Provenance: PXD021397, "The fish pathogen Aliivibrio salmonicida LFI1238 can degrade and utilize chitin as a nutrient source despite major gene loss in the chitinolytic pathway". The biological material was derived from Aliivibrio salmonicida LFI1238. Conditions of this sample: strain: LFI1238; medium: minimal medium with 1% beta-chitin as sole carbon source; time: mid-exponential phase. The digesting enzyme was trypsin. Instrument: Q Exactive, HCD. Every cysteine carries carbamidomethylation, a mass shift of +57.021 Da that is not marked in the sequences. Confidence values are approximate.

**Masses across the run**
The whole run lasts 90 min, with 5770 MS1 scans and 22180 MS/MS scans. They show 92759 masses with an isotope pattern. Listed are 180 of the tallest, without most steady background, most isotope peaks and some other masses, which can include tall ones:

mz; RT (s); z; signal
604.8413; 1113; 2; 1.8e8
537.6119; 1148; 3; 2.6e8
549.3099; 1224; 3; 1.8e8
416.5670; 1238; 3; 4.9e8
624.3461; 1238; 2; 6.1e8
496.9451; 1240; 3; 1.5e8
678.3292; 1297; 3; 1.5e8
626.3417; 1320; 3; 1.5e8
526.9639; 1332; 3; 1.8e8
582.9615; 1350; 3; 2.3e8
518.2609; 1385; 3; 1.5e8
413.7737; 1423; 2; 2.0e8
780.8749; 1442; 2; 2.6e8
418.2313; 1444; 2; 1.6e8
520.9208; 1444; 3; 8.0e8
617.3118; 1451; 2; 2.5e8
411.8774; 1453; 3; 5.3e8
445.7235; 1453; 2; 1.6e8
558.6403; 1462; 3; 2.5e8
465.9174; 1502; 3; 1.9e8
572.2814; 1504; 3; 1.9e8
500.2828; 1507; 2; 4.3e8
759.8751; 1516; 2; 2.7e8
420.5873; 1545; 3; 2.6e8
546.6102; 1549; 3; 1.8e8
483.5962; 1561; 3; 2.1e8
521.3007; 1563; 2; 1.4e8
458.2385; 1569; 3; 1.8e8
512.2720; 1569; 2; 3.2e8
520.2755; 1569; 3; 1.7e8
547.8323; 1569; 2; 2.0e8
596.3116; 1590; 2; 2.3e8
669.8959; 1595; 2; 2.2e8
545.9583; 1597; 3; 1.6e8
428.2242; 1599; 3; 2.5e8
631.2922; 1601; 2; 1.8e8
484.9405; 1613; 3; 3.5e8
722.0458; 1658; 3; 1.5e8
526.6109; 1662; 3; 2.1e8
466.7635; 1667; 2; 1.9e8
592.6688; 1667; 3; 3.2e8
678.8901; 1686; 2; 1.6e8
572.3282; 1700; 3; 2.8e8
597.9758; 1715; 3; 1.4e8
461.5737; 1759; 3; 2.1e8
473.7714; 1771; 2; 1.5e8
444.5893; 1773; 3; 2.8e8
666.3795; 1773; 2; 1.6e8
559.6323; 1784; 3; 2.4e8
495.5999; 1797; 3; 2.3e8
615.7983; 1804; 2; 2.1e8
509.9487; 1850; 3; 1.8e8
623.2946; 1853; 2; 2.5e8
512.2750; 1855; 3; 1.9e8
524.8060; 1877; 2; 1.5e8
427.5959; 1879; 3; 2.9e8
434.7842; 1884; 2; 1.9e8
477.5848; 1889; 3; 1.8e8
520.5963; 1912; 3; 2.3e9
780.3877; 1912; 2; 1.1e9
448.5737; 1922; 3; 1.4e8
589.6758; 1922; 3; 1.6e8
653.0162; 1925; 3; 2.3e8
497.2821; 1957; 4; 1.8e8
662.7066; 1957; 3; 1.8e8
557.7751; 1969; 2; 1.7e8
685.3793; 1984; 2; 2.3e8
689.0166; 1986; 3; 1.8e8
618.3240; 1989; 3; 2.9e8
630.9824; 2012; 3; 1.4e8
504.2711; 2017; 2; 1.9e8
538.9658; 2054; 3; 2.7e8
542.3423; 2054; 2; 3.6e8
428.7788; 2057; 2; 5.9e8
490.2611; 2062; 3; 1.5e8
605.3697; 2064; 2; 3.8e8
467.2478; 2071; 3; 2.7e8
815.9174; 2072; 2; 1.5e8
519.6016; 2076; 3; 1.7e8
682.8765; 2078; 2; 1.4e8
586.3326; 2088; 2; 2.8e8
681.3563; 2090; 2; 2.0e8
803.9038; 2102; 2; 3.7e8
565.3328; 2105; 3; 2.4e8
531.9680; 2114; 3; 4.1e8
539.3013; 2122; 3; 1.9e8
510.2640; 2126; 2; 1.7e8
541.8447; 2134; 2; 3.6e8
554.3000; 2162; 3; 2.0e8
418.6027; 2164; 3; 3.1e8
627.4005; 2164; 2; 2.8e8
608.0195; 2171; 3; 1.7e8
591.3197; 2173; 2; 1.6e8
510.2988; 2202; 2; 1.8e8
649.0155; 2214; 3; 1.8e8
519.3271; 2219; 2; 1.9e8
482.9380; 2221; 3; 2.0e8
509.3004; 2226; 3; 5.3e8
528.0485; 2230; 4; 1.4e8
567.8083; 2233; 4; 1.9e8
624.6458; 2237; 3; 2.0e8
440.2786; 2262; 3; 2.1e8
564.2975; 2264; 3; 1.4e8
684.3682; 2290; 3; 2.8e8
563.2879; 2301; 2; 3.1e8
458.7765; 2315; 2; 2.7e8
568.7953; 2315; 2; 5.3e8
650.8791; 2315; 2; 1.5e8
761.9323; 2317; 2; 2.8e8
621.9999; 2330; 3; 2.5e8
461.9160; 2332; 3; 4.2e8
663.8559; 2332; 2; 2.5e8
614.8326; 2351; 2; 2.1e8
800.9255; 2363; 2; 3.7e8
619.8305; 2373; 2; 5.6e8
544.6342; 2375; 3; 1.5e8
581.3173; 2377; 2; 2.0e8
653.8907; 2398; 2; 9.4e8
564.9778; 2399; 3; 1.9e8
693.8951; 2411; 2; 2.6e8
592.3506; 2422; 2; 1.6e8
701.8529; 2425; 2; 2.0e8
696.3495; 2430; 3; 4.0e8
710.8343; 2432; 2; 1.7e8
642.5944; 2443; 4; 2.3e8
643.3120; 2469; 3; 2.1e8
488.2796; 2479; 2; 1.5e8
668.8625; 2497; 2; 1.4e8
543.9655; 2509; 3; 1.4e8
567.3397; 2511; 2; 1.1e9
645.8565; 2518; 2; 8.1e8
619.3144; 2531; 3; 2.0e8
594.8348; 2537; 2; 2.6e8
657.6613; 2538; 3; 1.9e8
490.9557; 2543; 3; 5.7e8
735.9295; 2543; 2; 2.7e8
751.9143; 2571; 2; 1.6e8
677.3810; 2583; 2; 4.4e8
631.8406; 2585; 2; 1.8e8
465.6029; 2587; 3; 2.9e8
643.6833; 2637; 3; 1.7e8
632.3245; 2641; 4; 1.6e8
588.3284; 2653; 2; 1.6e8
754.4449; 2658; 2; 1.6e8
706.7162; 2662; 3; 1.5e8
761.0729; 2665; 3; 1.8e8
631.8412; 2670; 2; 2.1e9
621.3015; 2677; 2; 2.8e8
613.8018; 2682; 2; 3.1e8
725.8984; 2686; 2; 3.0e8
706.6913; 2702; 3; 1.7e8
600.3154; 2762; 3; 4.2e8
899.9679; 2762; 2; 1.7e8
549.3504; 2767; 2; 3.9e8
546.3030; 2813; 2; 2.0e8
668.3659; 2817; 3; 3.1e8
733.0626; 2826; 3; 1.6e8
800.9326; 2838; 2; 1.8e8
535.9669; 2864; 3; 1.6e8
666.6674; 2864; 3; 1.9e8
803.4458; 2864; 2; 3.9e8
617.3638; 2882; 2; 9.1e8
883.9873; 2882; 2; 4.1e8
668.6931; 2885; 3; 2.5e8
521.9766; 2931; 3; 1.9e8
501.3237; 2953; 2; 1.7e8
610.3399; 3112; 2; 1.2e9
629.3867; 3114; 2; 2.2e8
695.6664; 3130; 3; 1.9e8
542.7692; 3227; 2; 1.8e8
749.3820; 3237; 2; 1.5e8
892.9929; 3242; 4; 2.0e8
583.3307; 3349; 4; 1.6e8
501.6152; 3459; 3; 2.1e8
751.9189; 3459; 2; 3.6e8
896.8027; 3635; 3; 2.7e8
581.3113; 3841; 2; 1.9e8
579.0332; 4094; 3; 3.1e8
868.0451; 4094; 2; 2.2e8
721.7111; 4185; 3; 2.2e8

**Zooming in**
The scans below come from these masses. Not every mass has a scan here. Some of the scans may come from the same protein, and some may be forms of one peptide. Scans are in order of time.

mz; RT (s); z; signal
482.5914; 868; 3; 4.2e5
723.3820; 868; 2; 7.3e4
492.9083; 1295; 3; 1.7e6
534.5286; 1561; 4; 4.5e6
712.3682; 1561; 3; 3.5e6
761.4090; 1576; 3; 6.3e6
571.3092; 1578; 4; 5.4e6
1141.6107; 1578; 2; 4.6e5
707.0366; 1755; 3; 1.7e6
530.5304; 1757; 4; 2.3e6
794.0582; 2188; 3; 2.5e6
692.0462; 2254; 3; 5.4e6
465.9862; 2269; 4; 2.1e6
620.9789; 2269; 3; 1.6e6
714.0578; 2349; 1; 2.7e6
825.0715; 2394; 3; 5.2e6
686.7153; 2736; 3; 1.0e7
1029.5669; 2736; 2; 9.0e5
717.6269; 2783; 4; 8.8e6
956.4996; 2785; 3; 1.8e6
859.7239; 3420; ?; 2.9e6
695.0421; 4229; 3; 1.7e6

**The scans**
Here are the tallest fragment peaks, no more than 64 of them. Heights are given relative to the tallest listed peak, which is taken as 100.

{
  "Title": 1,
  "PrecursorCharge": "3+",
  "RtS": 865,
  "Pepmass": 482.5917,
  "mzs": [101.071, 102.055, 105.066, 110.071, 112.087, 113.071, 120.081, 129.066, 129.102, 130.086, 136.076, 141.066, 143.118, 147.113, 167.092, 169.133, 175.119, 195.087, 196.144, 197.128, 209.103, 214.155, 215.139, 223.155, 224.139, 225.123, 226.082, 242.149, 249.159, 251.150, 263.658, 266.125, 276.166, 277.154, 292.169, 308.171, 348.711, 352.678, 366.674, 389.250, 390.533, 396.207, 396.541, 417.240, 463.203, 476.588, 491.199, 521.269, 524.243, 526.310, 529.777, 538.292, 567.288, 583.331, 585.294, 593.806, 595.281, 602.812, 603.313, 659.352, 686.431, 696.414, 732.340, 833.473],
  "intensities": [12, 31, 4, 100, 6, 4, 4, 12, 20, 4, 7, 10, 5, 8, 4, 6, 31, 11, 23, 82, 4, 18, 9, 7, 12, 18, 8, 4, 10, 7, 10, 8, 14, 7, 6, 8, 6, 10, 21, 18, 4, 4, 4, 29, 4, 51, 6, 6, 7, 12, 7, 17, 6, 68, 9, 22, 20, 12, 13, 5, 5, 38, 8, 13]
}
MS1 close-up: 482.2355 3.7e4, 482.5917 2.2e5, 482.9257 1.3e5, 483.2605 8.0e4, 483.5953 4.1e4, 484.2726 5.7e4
Identified fragments:
mz,ion
175.119,y1
276.166,y2
389.250,y3
526.310,y4
263.658,y4(2+)
583.331,y5
292.169,y5(2+)
696.414,y6
348.711,y6(2+)
833.473,y7
417.240,y7(2+)
538.292,y10(2+)
602.812,y11(2+)
659.352,y12(2+)
242.149,b2
529.777,y10-NH3(2+)
593.806,y11-H2O(2+)
224.139,b2-H2O
225.123,b2-NH3
524.243,b5-H2O
595.281,b6-H2O
732.340,b7-H2O
366.674,b7-H2O(2+)
101.071,a1
214.155,a2
476.588,parent-H2O(3+)
129.066,internal GA
167.092,internal GH-CO
195.087,internal GH
197.128,internal IT-H2O
209.103,internal AH
215.139,internal IT
223.155,internal HL-CO
251.150,internal HL
266.125,internal GAH
308.171,internal HLG
102.055,imm E
110.071,imm H
112.087,imm R-NH3
603.313,y11(2+) 13C
Suggested sequence: QLENGAHLGHITR
How sure: secure

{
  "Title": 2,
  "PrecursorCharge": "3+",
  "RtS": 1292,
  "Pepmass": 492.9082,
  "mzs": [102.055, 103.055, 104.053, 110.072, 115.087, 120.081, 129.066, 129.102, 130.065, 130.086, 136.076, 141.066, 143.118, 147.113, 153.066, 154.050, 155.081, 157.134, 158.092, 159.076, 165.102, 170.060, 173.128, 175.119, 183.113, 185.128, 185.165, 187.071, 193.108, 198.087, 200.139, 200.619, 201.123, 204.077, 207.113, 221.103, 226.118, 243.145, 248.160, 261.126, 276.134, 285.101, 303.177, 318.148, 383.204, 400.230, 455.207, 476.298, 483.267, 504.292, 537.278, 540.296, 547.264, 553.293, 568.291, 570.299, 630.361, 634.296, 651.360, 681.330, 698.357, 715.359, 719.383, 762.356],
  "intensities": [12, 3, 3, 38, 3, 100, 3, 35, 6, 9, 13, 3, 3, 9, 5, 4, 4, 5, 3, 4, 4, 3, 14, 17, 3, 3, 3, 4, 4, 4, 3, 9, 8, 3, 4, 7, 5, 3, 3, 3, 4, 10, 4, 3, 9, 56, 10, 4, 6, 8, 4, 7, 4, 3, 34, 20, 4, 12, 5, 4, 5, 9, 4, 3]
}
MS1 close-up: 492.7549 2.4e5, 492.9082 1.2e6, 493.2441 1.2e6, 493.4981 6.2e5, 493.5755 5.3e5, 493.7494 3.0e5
Identified fragments:
mz,ion
175.119,y1
303.177,y3
400.230,y4
200.619,y4(2+)
547.264,y5
634.296,y6
762.356,y7
285.101,b2
455.207,b4
568.291,b5
715.359,b6
158.092,y1-NH3
383.204,y4-NH3
483.267,y5-CH4SO
570.299,y6-CH4SO
698.357,y7-CH4SO
221.103,b2-CH4SO
504.292,b5-CH4SO
651.360,b6-CH4SO
540.296,a5
129.066,internal GA
155.081,internal PG
226.118,internal PGA
261.126,internal M(ox)L
276.134,internal FQ
318.148,internal M(ox)LG
104.053,imm M
110.072,imm H
120.081,imm F
Suggested sequence: HM(ox)LGLFQSM(ox)PGAR
How sure: secure

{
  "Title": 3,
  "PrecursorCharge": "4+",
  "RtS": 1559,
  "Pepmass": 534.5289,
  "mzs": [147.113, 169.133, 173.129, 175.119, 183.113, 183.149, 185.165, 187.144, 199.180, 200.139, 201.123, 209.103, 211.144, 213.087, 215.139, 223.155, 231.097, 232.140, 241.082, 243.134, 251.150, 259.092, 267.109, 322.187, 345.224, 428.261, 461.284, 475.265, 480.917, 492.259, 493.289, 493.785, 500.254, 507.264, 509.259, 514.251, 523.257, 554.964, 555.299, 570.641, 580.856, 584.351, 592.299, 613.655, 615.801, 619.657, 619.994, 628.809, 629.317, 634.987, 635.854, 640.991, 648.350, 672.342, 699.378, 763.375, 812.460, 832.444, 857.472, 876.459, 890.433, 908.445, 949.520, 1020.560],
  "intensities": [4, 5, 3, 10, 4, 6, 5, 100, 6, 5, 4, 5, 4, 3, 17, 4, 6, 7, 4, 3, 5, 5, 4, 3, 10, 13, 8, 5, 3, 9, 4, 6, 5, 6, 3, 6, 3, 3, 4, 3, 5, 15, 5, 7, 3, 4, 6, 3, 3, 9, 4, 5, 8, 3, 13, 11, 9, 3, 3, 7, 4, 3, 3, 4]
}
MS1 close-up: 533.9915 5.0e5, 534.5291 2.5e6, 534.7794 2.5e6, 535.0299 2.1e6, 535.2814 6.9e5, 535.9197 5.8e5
Identified fragments:
mz,ion
175.119,y1
232.140,y2
345.224,y3
492.259,y4
648.350,y6
763.375,y7
876.459,y8
507.264,y9(2+)
554.964,y15(3+)
640.991,y17(3+)
215.139,b2
428.261,y4-CH4SO
584.351,y6-CH4SO
699.378,y7-CH4SO
812.460,y8-CH4SO
949.520,y9-CH4SO
475.265,y9-CH4SO(2+)
1020.560,y10-CH4SO
187.144,a2
200.139,internal AK
209.103,internal AH
223.155,internal HL-CO
231.097,internal EE-CO
241.082,internal EE-H2O
243.134,internal LE
251.150,internal HL
259.092,internal EE
267.109,internal EH
322.187,internal HLA
555.299,y15(3+) 13C
Suggested sequence: TLEEAKEHLAHLDGVM(ox)IGR
How sure: secure

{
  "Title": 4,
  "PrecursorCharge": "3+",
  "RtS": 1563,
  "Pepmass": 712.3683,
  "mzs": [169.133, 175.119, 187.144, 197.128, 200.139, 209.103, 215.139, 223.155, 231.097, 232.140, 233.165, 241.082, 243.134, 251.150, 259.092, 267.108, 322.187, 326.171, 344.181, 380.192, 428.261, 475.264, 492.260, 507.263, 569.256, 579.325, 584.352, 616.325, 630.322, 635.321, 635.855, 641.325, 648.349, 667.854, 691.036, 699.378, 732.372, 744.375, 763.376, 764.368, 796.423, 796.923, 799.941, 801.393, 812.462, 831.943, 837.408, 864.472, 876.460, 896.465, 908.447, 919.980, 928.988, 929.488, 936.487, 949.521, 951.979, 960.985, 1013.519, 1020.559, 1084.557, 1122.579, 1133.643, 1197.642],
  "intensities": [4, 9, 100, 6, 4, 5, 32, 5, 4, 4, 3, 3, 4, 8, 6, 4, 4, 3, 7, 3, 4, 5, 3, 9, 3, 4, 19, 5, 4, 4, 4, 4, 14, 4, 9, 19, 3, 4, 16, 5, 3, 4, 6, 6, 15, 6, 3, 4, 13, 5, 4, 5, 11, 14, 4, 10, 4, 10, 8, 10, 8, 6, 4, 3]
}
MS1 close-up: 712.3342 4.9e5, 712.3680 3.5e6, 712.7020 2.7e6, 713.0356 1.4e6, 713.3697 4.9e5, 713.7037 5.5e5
The same neutral mass as scan 3, at another charge and at about the same time. Shared peaks include that scan's b2, y1, y2, y4, y6, y7, y8 and y9(2+).
Identified fragments:
mz,ion
175.119,y1
232.140,y2
492.260,y4
648.349,y6
763.376,y7
876.460,y8
1013.519,y9
507.263,y9(2+)
1084.557,y10
1197.642,y11
667.854,y12(2+)
732.372,y13(2+)
796.423,y14(2+)
831.943,y15(2+)
896.465,y16(2+)
960.985,y17(2+)
215.139,b2
344.181,b3
801.393,b7
1122.579,b10
630.322,b11(2+)
744.375,b13(2+)
428.261,y4-CH4SO
584.352,y6-CH4SO
699.378,y7-CH4SO
812.462,y8-CH4SO
949.521,y9-CH4SO
475.264,y9-CH4SO(2+)
1020.559,y10-CH4SO
1133.643,y11-CH4SO
635.855,y12-CH4SO(2+)
799.941,y15-CH4SO(2+)
928.988,y17-CH4SO(2+)
951.979,y17-H2O(2+)
197.128,b2-H2O
326.171,b3-H2O
764.368,b14-NH3(2+)
187.144,a2
691.036,parent-CH4SO(3+)
200.139,internal AK
209.103,internal AH
223.155,internal HL-CO
231.097,internal EE-CO
241.082,internal EE-H2O
243.134,internal LE
251.150,internal HL
259.092,internal EE
267.108,internal EH
322.187,internal HLA
380.192,internal EHL
796.923,y14(2+) 13C
929.488,y17-CH4SO(2+) 13C
Suggested sequence: TLEEAKEHLAHLDGVM(ox)IGR
How sure: secure

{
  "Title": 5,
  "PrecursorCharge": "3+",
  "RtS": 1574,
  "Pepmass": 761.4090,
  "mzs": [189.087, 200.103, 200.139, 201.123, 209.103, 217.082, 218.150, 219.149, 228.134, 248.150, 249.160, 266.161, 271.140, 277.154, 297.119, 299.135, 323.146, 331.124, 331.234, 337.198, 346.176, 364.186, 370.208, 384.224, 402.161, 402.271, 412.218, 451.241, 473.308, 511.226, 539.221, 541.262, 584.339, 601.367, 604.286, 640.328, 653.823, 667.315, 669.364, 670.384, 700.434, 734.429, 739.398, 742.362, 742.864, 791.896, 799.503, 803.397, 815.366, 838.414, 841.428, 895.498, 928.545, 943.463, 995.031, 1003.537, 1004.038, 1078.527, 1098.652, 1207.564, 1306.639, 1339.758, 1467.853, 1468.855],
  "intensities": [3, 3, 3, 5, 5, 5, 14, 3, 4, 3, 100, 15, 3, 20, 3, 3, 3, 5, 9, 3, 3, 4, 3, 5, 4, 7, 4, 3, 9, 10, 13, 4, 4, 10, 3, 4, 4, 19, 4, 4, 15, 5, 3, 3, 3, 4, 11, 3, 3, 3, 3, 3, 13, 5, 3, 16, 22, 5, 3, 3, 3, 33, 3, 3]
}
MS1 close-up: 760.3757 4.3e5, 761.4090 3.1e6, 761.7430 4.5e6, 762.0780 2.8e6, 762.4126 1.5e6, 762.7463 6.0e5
Identified fragments:
mz,ion
218.150,y2
331.234,y3
402.271,y4
473.308,y5
601.367,y6
700.434,y7
799.503,y8
928.545,y9
1098.652,y11
1339.758,y14
670.384,y14(2+)
1467.853,y15
734.429,y15(2+)
895.498,y18(2+)
1003.537,y20(2+)
669.364,y20(3+)
277.154,b2
364.186,b3
815.366,b7
943.463,b8
742.362,b14(2+)
791.896,b15(2+)
841.428,b16(2+)
200.139,y2-H2O
201.123,y2-NH3
584.339,y6-NH3
995.031,y20-NH3(2+)
346.176,b3-H2O
249.160,a2
189.087,internal SE-CO
200.103,internal QA
209.103,internal AH
217.082,internal SE
228.134,internal VQ
266.161,internal HK
271.140,internal QAA
299.135,internal PGSG
323.146,internal NAH
331.124,internal SEN
337.198,internal AHK
370.208,internal KPGS
384.224,internal QAAL
402.161,internal SENA
412.218,internal PGSGI
451.241,internal NAHK
541.262,internal PGSGIE
742.864,b14(2+) 13C
1004.038,y20(2+) 13C
1468.855,y15 13C
Suggested sequence: YISENAHKPGSGIEVVQAALAK
How sure: secure

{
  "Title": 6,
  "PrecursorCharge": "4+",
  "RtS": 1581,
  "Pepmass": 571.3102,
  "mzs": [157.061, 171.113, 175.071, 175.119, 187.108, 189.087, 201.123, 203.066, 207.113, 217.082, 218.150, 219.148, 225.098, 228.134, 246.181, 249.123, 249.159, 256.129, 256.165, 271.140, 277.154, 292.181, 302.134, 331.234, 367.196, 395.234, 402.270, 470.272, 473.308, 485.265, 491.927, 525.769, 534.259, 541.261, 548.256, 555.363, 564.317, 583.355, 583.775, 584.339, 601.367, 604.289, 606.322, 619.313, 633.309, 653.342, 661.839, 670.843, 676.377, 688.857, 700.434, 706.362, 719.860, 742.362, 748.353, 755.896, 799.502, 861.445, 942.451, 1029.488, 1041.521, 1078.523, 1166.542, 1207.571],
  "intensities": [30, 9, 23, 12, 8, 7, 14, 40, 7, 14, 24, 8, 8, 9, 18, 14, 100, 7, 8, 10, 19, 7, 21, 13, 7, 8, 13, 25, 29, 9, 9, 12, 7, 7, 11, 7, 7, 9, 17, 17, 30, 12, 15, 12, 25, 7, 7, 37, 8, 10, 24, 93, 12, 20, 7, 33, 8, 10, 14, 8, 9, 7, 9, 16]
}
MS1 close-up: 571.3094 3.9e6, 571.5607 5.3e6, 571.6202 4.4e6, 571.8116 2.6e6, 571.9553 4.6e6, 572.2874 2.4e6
Same neutral mass as scan 5, in a different charge state and at about the same time. The peaks in common include scan 5's b14(2+), y2, y3, y4, y5, y6, y7 and y8.
Identified fragments:
mz,ion
218.150,y2
331.234,y3
402.270,y4
473.308,y5
601.367,y6
700.434,y7
799.502,y8
277.154,b2
742.362,b14(2+)
201.123,y2-NH3
584.339,y6-NH3
249.159,a2
256.165,internal AAL
271.140,internal QAA
541.261,internal PGSGIE
Suggested sequence: YISENAHKPGSGIEVVQAALAK
How sure: probable

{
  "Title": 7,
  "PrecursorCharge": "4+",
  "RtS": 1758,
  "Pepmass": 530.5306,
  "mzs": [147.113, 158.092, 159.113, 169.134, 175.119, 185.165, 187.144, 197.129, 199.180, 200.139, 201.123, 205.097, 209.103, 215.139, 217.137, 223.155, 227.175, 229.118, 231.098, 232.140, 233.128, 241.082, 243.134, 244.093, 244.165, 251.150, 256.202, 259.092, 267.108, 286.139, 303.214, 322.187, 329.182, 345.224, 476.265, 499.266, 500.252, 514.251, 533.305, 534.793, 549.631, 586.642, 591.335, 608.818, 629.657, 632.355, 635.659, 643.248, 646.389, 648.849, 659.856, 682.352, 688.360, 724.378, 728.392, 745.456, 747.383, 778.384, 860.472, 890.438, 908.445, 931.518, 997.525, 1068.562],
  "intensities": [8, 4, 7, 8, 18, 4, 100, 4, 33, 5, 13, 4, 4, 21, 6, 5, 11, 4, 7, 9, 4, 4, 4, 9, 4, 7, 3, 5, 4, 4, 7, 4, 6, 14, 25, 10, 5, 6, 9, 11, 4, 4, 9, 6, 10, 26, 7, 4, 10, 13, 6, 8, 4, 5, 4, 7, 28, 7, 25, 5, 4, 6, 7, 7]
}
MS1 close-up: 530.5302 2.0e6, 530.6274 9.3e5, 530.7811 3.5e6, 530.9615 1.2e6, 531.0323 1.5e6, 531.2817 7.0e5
Compared with scan 4, the neutral mass is about 15.99 Da lighter. The peaks in common include scan 4's b2, y1 and y2. Moved by the same mass: scan 4's y4 to 476.265, y6 to 632.355, y7 to 747.383, y8 to 860.472, y9 to 997.525.
Identified fragments:
mz,ion
175.119,y1
232.140,y2
345.224,y3
476.265,y4
632.355,y6
747.383,y7
860.472,y8
997.525,y9
499.266,y9(2+)
1068.562,y10
659.856,y12(2+)
724.378,y13(2+)
549.631,y15(3+)
635.659,y17(3+)
215.139,b2
158.092,y1-NH3
197.129,b2-H2O
187.144,a2
200.139,internal AK
201.123,internal LD-CO
209.103,internal AH
223.155,internal HL-CO
229.118,internal LD
231.098,internal EE-CO
241.082,internal EE-H2O
243.134,internal LE
251.150,internal HL
259.092,internal EE
267.108,internal EH
286.139,internal LDG
322.187,internal HLA
329.182,internal EAK
Suggested sequence: TLEEAKEHLAHLDGVMIGR
How sure: secure
Likely also present: LLFGNNADVITEKR [z=3] - b2 227.175, y2 303.214, y4 533.305, y5 646.389, y6 745.456, y8 931.518

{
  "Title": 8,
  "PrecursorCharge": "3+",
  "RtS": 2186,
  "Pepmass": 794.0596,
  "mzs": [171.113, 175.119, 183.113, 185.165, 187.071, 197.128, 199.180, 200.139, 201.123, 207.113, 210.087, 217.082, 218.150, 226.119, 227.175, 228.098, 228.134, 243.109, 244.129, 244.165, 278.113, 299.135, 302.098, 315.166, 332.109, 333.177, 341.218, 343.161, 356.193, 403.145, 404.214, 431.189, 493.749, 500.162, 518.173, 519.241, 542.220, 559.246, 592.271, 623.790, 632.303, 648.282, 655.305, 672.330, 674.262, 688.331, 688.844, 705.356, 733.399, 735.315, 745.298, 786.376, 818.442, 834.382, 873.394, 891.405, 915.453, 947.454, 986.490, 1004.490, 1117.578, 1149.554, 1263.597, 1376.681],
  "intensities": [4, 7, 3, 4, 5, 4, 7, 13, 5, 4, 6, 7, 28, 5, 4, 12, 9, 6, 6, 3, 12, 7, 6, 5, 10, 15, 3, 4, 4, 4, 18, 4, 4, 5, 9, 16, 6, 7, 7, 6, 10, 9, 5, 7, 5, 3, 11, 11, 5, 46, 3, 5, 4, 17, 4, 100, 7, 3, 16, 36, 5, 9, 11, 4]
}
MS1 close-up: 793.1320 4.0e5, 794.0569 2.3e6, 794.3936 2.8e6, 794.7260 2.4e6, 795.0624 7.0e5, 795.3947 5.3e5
Identified fragments:
mz,ion
218.150,y2
333.177,y3
404.214,y4
519.241,y5
648.282,y6
735.315,y7
834.382,y8
891.405,y9
1004.490,y10
1117.578,y11
431.189,b5
559.246,b6
672.330,b7
915.453,b9
986.490,b10
493.749,b10(2+)
1149.554,b11
1263.597,b12
632.303,b12(2+)
1376.681,b13
688.844,b13(2+)
200.139,y2-H2O
201.123,y2-NH3
315.166,y3-H2O
873.394,y9-H2O
228.098,b3-H2O
299.135,b4-H2O
542.220,b6-NH3
655.305,b7-NH3
623.790,b12-NH3(2+)
171.113,internal LG
187.071,internal DA
199.180,internal LL-CO
217.082,internal SE
227.175,internal LL
228.134,internal NL
243.109,internal NQ
244.129,internal KD
278.113,internal YN
302.098,internal DAD
332.109,internal SED
341.218,internal NLL
356.193,internal NQL
403.145,internal SEDA
Suggested sequence: ASSANQLKDAYNLLGVSEDADAK
How sure: secure

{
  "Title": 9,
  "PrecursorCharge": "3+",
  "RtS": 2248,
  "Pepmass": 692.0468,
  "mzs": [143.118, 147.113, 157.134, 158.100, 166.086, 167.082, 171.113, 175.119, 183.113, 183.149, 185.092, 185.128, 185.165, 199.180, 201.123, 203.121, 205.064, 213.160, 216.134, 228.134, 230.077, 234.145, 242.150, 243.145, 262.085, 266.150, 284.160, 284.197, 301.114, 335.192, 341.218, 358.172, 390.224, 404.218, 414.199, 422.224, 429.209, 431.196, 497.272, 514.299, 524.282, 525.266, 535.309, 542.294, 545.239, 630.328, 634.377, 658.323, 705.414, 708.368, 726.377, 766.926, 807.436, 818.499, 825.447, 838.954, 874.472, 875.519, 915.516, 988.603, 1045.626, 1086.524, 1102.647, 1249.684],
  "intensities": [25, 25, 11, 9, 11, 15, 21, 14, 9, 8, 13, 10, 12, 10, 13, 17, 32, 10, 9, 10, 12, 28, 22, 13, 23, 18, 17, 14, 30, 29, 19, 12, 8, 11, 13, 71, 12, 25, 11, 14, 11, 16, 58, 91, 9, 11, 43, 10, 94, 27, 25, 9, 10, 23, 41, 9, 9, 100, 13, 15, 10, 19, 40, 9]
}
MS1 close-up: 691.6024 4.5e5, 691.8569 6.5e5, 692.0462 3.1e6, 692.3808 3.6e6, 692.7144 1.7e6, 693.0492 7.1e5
Identified fragments:
mz,ion
147.113,y1
234.145,y2
335.192,y3
422.224,y4
535.309,y5
634.377,y6
705.414,y7
818.499,y8
875.519,y9
988.603,y10
1045.626,y11
1102.647,y12
1249.684,y13
766.926,y16(2+)
243.145,b2
358.172,b3
429.209,b4
542.294,b5
726.377,b7
825.447,b8
1086.524,b11
216.134,y2-H2O
404.218,y4-H2O
524.282,b5-H2O
525.266,b5-NH3
708.368,b7-H2O
807.436,b8-H2O
514.299,a5
143.118,internal GL-CO
157.134,internal AL-CO
167.082,internal PS-H2O
171.113,internal GL
183.113,internal IS-H2O
185.092,internal PS
185.128,internal AL
185.165,internal VI-CO
201.123,internal IS
205.064,internal M(ox)G
213.160,internal VI
228.134,internal GGL
230.077,internal ND
242.150,internal GIA
262.085,internal M(ox)GG
266.150,internal PSV-H2O
284.160,internal PSV
284.197,internal LGI
301.114,internal NDA
341.218,internal GLGI
414.199,internal NDAL
431.196,internal PSVM(ox)
545.239,internal PSVM(ox)GG
Suggested sequence: KNDALPSVM(ox)GGLGIAVISTSK
How sure: secure

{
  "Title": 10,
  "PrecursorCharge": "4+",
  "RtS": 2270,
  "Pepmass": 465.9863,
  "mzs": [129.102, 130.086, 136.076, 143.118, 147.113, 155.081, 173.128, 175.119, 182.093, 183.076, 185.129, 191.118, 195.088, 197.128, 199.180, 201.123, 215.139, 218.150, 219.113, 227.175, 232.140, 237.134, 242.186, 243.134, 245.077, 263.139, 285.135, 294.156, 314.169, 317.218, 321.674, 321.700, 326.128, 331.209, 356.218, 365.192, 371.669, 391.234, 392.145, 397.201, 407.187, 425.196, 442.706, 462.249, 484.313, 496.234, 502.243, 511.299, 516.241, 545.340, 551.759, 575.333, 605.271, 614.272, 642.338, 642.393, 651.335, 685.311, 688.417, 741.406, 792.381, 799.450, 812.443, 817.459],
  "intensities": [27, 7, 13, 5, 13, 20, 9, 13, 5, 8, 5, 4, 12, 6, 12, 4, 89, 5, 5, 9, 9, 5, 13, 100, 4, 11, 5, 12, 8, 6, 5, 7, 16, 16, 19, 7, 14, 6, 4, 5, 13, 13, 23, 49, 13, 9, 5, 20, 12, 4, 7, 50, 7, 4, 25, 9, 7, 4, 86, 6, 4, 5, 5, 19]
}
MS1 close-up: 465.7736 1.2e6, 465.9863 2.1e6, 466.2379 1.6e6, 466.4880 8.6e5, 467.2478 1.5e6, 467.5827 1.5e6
Identified fragments:
mz,ion
147.113,y1
218.150,y2
317.218,y3
511.299,y5
642.338,y6
321.674,y6(2+)
741.406,y7
812.443,y8
129.102,y1-H2O
130.086,y1-NH3
201.123,y2-NH3
182.093,b2-H2O
183.076,b2-NH3
605.271,b5-H2O
371.669,b6-H2O(2+)
407.187,b7-H2O(2+)
442.706,b8-H2O(2+)
516.241,b9-H2O(2+)
551.759,b10-H2O(2+)
Suggested sequence: QAEFFHAAFAVMGHVAK
How sure: probable
Likely also present: LELLMVGR [z=2] - y1 175.119, y2 232.140, b2 243.134, y3 331.209, b3 356.218, y4 462.249, y5 575.333, y6 688.417, y7 817.459

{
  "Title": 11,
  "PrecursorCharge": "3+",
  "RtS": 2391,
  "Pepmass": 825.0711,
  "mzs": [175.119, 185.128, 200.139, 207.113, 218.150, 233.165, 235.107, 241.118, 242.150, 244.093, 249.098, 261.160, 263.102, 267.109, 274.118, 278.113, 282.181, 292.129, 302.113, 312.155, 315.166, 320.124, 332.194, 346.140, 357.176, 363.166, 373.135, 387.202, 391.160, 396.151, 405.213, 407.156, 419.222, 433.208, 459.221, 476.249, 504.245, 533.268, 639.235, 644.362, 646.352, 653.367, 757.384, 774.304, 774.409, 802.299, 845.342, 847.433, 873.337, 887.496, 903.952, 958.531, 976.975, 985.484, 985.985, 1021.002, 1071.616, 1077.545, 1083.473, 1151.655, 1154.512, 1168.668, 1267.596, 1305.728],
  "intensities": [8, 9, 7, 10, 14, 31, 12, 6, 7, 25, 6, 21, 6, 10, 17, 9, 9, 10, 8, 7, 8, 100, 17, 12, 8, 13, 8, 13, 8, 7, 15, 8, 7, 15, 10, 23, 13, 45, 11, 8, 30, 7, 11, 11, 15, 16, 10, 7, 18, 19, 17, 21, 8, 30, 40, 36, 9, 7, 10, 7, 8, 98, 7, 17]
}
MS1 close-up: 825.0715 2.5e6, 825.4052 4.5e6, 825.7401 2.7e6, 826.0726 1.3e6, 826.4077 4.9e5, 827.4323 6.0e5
Identified fragments:
mz,ion
218.150,y2
332.194,y3
419.222,y4
476.249,y5
533.268,y6
646.352,y7
774.409,y8
887.496,y9
958.531,y10
1071.616,y11
1168.668,y12
1305.728,y13
653.367,y13(2+)
903.952,y17(2+)
985.484,y18(2+)
1021.002,y19(2+)
1077.545,y20(2+)
320.124,b3
433.208,b4
504.245,b5
200.139,y2-H2O
315.166,y3-NH3
459.221,y5-NH3
757.384,y8-NH3
644.362,y13-H2O(2+)
976.975,y18-NH3(2+)
302.113,b3-H2O
292.129,a3
405.213,a4
185.128,internal LA
207.113,internal AY-CO
233.165,internal FL-CO
235.107,internal AY
242.150,internal LQ
244.093,internal NE
249.098,internal EH-H2O
261.160,internal FL
263.102,internal DF
267.109,internal EH
278.113,internal YN
282.181,internal PLA
373.135,internal NEE
396.151,internal EEH
407.156,internal YNE
985.985,y18(2+) 13C
Suggested sequence: GDFLAYNEEEHPLALQLGGSNAK
How sure: secure

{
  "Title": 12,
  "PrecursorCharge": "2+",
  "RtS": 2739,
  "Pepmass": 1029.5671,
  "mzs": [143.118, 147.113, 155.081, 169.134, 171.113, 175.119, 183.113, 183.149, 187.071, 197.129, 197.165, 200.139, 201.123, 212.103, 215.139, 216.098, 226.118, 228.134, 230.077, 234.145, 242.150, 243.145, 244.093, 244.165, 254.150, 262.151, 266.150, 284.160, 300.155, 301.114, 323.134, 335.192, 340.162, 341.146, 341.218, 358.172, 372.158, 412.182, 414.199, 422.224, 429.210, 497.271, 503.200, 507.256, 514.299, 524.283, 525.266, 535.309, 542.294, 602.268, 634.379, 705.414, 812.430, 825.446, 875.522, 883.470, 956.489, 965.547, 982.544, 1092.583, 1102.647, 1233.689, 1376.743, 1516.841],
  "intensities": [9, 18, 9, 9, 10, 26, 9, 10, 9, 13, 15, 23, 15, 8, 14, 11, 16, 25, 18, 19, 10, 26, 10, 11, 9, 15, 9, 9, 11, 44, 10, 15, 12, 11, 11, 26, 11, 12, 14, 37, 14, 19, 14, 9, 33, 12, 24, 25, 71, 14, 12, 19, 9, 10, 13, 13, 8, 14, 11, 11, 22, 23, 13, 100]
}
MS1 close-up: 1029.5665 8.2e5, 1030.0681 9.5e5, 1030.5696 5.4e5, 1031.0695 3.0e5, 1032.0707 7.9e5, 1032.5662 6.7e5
Relative to scan 9, this peptide measures about 16.00 Da lighter. Recurring here: scan 9's y2, y3, y4, y5, y6, y7, y9 and y12. Moved by the same mass: that scan's y13 to 1233.689.
Identified fragments:
mz,ion
147.113,y1
234.145,y2
335.192,y3
422.224,y4
535.309,y5
634.379,y6
705.414,y7
875.522,y9
1102.647,y12
1233.689,y13
1516.841,y16
243.145,b2
358.172,b3
429.210,b4
542.294,b5
825.446,b8
956.489,b9
507.256,b10(2+)
226.118,b2-NH3
340.162,b3-H2O
341.146,b3-NH3
412.182,b4-NH3
524.283,b5-H2O
525.266,b5-NH3
514.299,a5
143.118,internal GL-CO
171.113,internal GL
183.113,internal IS-H2O
187.071,internal DA
201.123,internal IS
228.134,internal GGL
230.077,internal ND
242.150,internal GIA
266.150,internal PSV-H2O
284.160,internal PSV
300.155,internal DAL
301.114,internal NDA
341.218,internal GLGI
414.199,internal NDAL
Suggested sequence: KNDALPSVMGGLGIAVISTSK
How sure: probable

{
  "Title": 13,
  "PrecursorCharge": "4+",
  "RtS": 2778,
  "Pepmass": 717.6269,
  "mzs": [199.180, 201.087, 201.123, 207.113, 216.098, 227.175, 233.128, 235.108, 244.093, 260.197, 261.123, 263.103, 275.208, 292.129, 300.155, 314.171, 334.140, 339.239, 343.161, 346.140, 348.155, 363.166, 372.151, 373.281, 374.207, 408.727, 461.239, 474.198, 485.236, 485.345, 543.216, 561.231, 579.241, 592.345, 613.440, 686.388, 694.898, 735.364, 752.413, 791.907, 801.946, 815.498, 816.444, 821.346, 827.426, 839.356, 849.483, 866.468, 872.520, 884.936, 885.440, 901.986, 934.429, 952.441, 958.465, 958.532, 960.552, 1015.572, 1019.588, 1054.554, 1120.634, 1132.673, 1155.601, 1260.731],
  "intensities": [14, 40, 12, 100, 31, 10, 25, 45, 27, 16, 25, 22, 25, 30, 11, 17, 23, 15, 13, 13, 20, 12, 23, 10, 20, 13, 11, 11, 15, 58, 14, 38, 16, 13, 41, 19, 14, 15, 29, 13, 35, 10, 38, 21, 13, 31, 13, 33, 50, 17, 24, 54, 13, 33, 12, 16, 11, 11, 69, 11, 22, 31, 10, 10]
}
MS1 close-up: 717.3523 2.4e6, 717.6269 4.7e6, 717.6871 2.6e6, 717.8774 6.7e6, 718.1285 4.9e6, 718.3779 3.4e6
Identified fragments:
mz,ion
275.208,y2
485.345,y4
613.440,y5
815.498,y7
872.520,y8
1019.588,y9
1132.673,y10
1260.731,y11
694.898,y12(2+)
752.413,y13(2+)
801.946,y14(2+)
866.468,y15(2+)
901.986,y16(2+)
958.532,y17(2+)
201.087,b2
579.241,b5
839.356,b7
952.441,b8
686.388,y12-NH3(2+)
346.140,b3-H2O
474.198,b4-H2O
561.231,b5-H2O
821.346,b7-H2O
934.429,b8-H2O
199.180,internal LL-CO
207.113,internal AY-CO
216.098,internal QS
227.175,internal LL
233.128,internal PY-CO
235.108,internal AY
244.093,internal DQ
261.123,internal PY
292.129,internal YQ
300.155,internal AEV
314.171,internal LAE
339.239,internal KPI
343.161,internal VDQ
348.155,internal SPY
363.166,internal AYQ
372.151,internal DQQ
374.207,internal PYL
461.239,internal SPYL
485.236,internal DQQL
Suggested sequence: EAYQSPYLLAEVDQQLFGSDKPIKK
How sure: secure

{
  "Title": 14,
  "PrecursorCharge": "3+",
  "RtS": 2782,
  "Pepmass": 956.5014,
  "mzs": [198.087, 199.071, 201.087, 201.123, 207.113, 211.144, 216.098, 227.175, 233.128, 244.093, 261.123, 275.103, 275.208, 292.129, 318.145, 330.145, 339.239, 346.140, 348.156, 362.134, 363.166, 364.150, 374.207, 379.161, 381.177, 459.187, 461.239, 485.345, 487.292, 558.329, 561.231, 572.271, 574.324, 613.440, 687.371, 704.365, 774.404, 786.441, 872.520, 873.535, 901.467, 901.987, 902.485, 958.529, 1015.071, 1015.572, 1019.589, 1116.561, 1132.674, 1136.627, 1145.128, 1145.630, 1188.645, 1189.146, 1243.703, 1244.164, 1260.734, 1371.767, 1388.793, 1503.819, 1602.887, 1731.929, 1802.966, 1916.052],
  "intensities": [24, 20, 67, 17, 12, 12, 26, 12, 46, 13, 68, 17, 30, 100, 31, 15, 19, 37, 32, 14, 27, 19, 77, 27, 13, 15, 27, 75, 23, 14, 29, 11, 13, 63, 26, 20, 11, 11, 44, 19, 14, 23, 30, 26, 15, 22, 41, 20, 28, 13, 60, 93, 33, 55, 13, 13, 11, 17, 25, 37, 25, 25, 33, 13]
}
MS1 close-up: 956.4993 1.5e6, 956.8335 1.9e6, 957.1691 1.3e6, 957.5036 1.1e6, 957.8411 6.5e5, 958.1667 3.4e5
Same neutral mass as scan 13, in a different charge state and at about the same time. Recurring here: scan 13's y4, y5, y8, y9, y10, y11, y16(2+) and y17(2+).
Identified fragments:
mz,ion
275.208,y2
485.345,y4
613.440,y5
872.520,y8
1019.589,y9
1132.674,y10
1260.734,y11
1388.793,y12
1503.819,y13
1602.887,y14
1731.929,y15
1802.966,y16
901.987,y16(2+)
1916.052,y17
958.529,y17(2+)
1015.071,y18(2+)
1145.128,y20(2+)
1188.645,y21(2+)
201.087,b2
364.150,b3
558.329,y10-NH3(2+)
1243.703,y11-NH3
1371.767,y12-NH3
1244.164,y22-NH3(2+)
346.140,b3-H2O
561.231,b5-H2O
198.087,internal QS-H2O
211.144,internal PI
216.098,internal QS
227.175,internal LL
233.128,internal PY-CO
244.093,internal DQ
261.123,internal PY
292.129,internal YQ
330.145,internal SPY-H2O
339.239,internal KPI
348.156,internal SPY
363.166,internal AYQ
374.207,internal PYL
379.161,internal YQS
461.239,internal SPYL
487.292,internal PYLL
687.371,internal PYLLAE
902.485,y16(2+) 13C
1015.572,y18(2+) 13C
1145.630,y20(2+) 13C
1189.146,y21(2+) 13C
Suggested sequence: EAYQSPYLLAEVDQQLFGSDKPIKK
How sure: secure

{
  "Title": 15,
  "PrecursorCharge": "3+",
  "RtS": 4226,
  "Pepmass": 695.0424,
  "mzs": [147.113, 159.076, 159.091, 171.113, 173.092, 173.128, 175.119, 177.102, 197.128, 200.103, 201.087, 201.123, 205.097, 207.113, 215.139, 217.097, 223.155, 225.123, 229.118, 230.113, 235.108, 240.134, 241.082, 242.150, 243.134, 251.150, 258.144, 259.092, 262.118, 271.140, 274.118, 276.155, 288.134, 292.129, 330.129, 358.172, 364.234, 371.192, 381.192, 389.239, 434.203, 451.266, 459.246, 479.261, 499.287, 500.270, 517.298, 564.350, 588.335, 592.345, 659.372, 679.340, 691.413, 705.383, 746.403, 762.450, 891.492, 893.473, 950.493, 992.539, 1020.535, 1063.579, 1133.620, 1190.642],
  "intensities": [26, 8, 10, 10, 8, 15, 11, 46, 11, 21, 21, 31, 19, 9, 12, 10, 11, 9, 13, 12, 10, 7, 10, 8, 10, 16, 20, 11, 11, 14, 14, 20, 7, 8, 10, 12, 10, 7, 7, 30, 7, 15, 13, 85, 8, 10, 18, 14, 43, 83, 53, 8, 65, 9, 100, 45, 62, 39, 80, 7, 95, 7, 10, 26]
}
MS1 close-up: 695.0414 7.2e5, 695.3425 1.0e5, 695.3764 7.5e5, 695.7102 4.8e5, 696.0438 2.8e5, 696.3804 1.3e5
Identified fragments:
mz,ion
147.113,y1
276.155,y2
389.239,y3
517.298,y4
588.335,y5
659.372,y6
746.403,y7
893.473,y8
950.493,y9
1063.579,y10
229.118,b2
479.261,b4
240.134,b4(2+)
592.345,b5
691.413,b6
762.450,b7
891.492,b8
1020.535,b9
1133.620,b10
1190.642,b11
258.144,y2-H2O
499.287,y4-H2O
500.270,y4-NH3
201.123,a2
451.266,a4
564.350,a5
992.539,a9
159.076,internal SA
171.113,internal VA
173.092,internal AE-CO
177.102,internal GF-CO
200.103,internal AQ
201.087,internal AE
205.097,internal GF
207.113,internal FS-CO
215.139,internal EL-CO
217.097,internal FS-H2O
223.155,internal LH-CO
225.123,internal EL-H2O
230.113,internal SAA
235.108,internal FS
241.082,internal EE-H2O
242.150,internal QL
243.134,internal EL
251.150,internal LH
259.092,internal EE
271.140,internal AAQ
274.118,internal GFS-H2O
292.129,internal GFS
330.129,internal AEE
358.172,internal SAAQ
364.234,internal ILH
371.192,internal QLE
Suggested sequence: DILHIVAEELGFSAAQLEK
How sure: secure

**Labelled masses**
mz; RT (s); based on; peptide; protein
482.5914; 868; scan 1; QLENGAHLGHITR; dusA
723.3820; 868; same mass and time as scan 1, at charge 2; QLENGAHLGHITR; dusA
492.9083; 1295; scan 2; HM(ox)LGLFQSM(ox)PGAR; dusA
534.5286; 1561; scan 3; TLEEAKEHLAHLDGVM(ox)IGR; dusA
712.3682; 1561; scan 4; TLEEAKEHLAHLDGVM(ox)IGR; dusA
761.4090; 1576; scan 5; YISENAHKPGSGIEVVQAALAK; dusA
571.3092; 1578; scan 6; YISENAHKPGSGIEVVQAALAK; dusA
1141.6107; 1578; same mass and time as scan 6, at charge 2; YISENAHKPGSGIEVVQAALAK; dusA
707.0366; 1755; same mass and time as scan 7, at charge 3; TLEEAKEHLAHLDGVMIGR; dusA
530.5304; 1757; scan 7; TLEEAKEHLAHLDGVMIGR; dusA
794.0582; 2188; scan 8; ASSANQLKDAYNLLGVSEDADAK; djlA
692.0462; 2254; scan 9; KNDALPSVM(ox)GGLGIAVISTSK; rpsH
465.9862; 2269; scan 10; QAEFFHAAFAVMGHVAK; djlA
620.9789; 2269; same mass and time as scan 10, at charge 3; QAEFFHAAFAVMGHVAK; djlA
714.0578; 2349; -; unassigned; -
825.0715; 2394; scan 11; GDFLAYNEEEHPLALQLGGSNAK; dusA
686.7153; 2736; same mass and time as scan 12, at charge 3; KNDALPSVMGGLGIAVISTSK; rpsH
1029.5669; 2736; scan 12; KNDALPSVMGGLGIAVISTSK; rpsH
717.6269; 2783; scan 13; EAYQSPYLLAEVDQQLFGSDKPIKK; dusA
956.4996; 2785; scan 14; EAYQSPYLLAEVDQQLFGSDKPIKK; dusA
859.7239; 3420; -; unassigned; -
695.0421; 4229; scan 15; DILHIVAEELGFSAAQLEK; djlA

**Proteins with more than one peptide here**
- Scans 1, 2, 3, 4, 5, 6, 7, 11, 13 and 14: 6 peptides of tRNA-dihydrouridine(20/20a) synthase (dusA, B6ELM1). These scans cover residues 60-82, 222-265, 280-305 and 310-331 of its 338 residues.
- Scans 8, 10 and 15: 3 peptides of Co-chaperone protein DjlA (djlA, B6EL52). These scans cover residues 56-72, 157-175 and 209-231 of its 283 residues.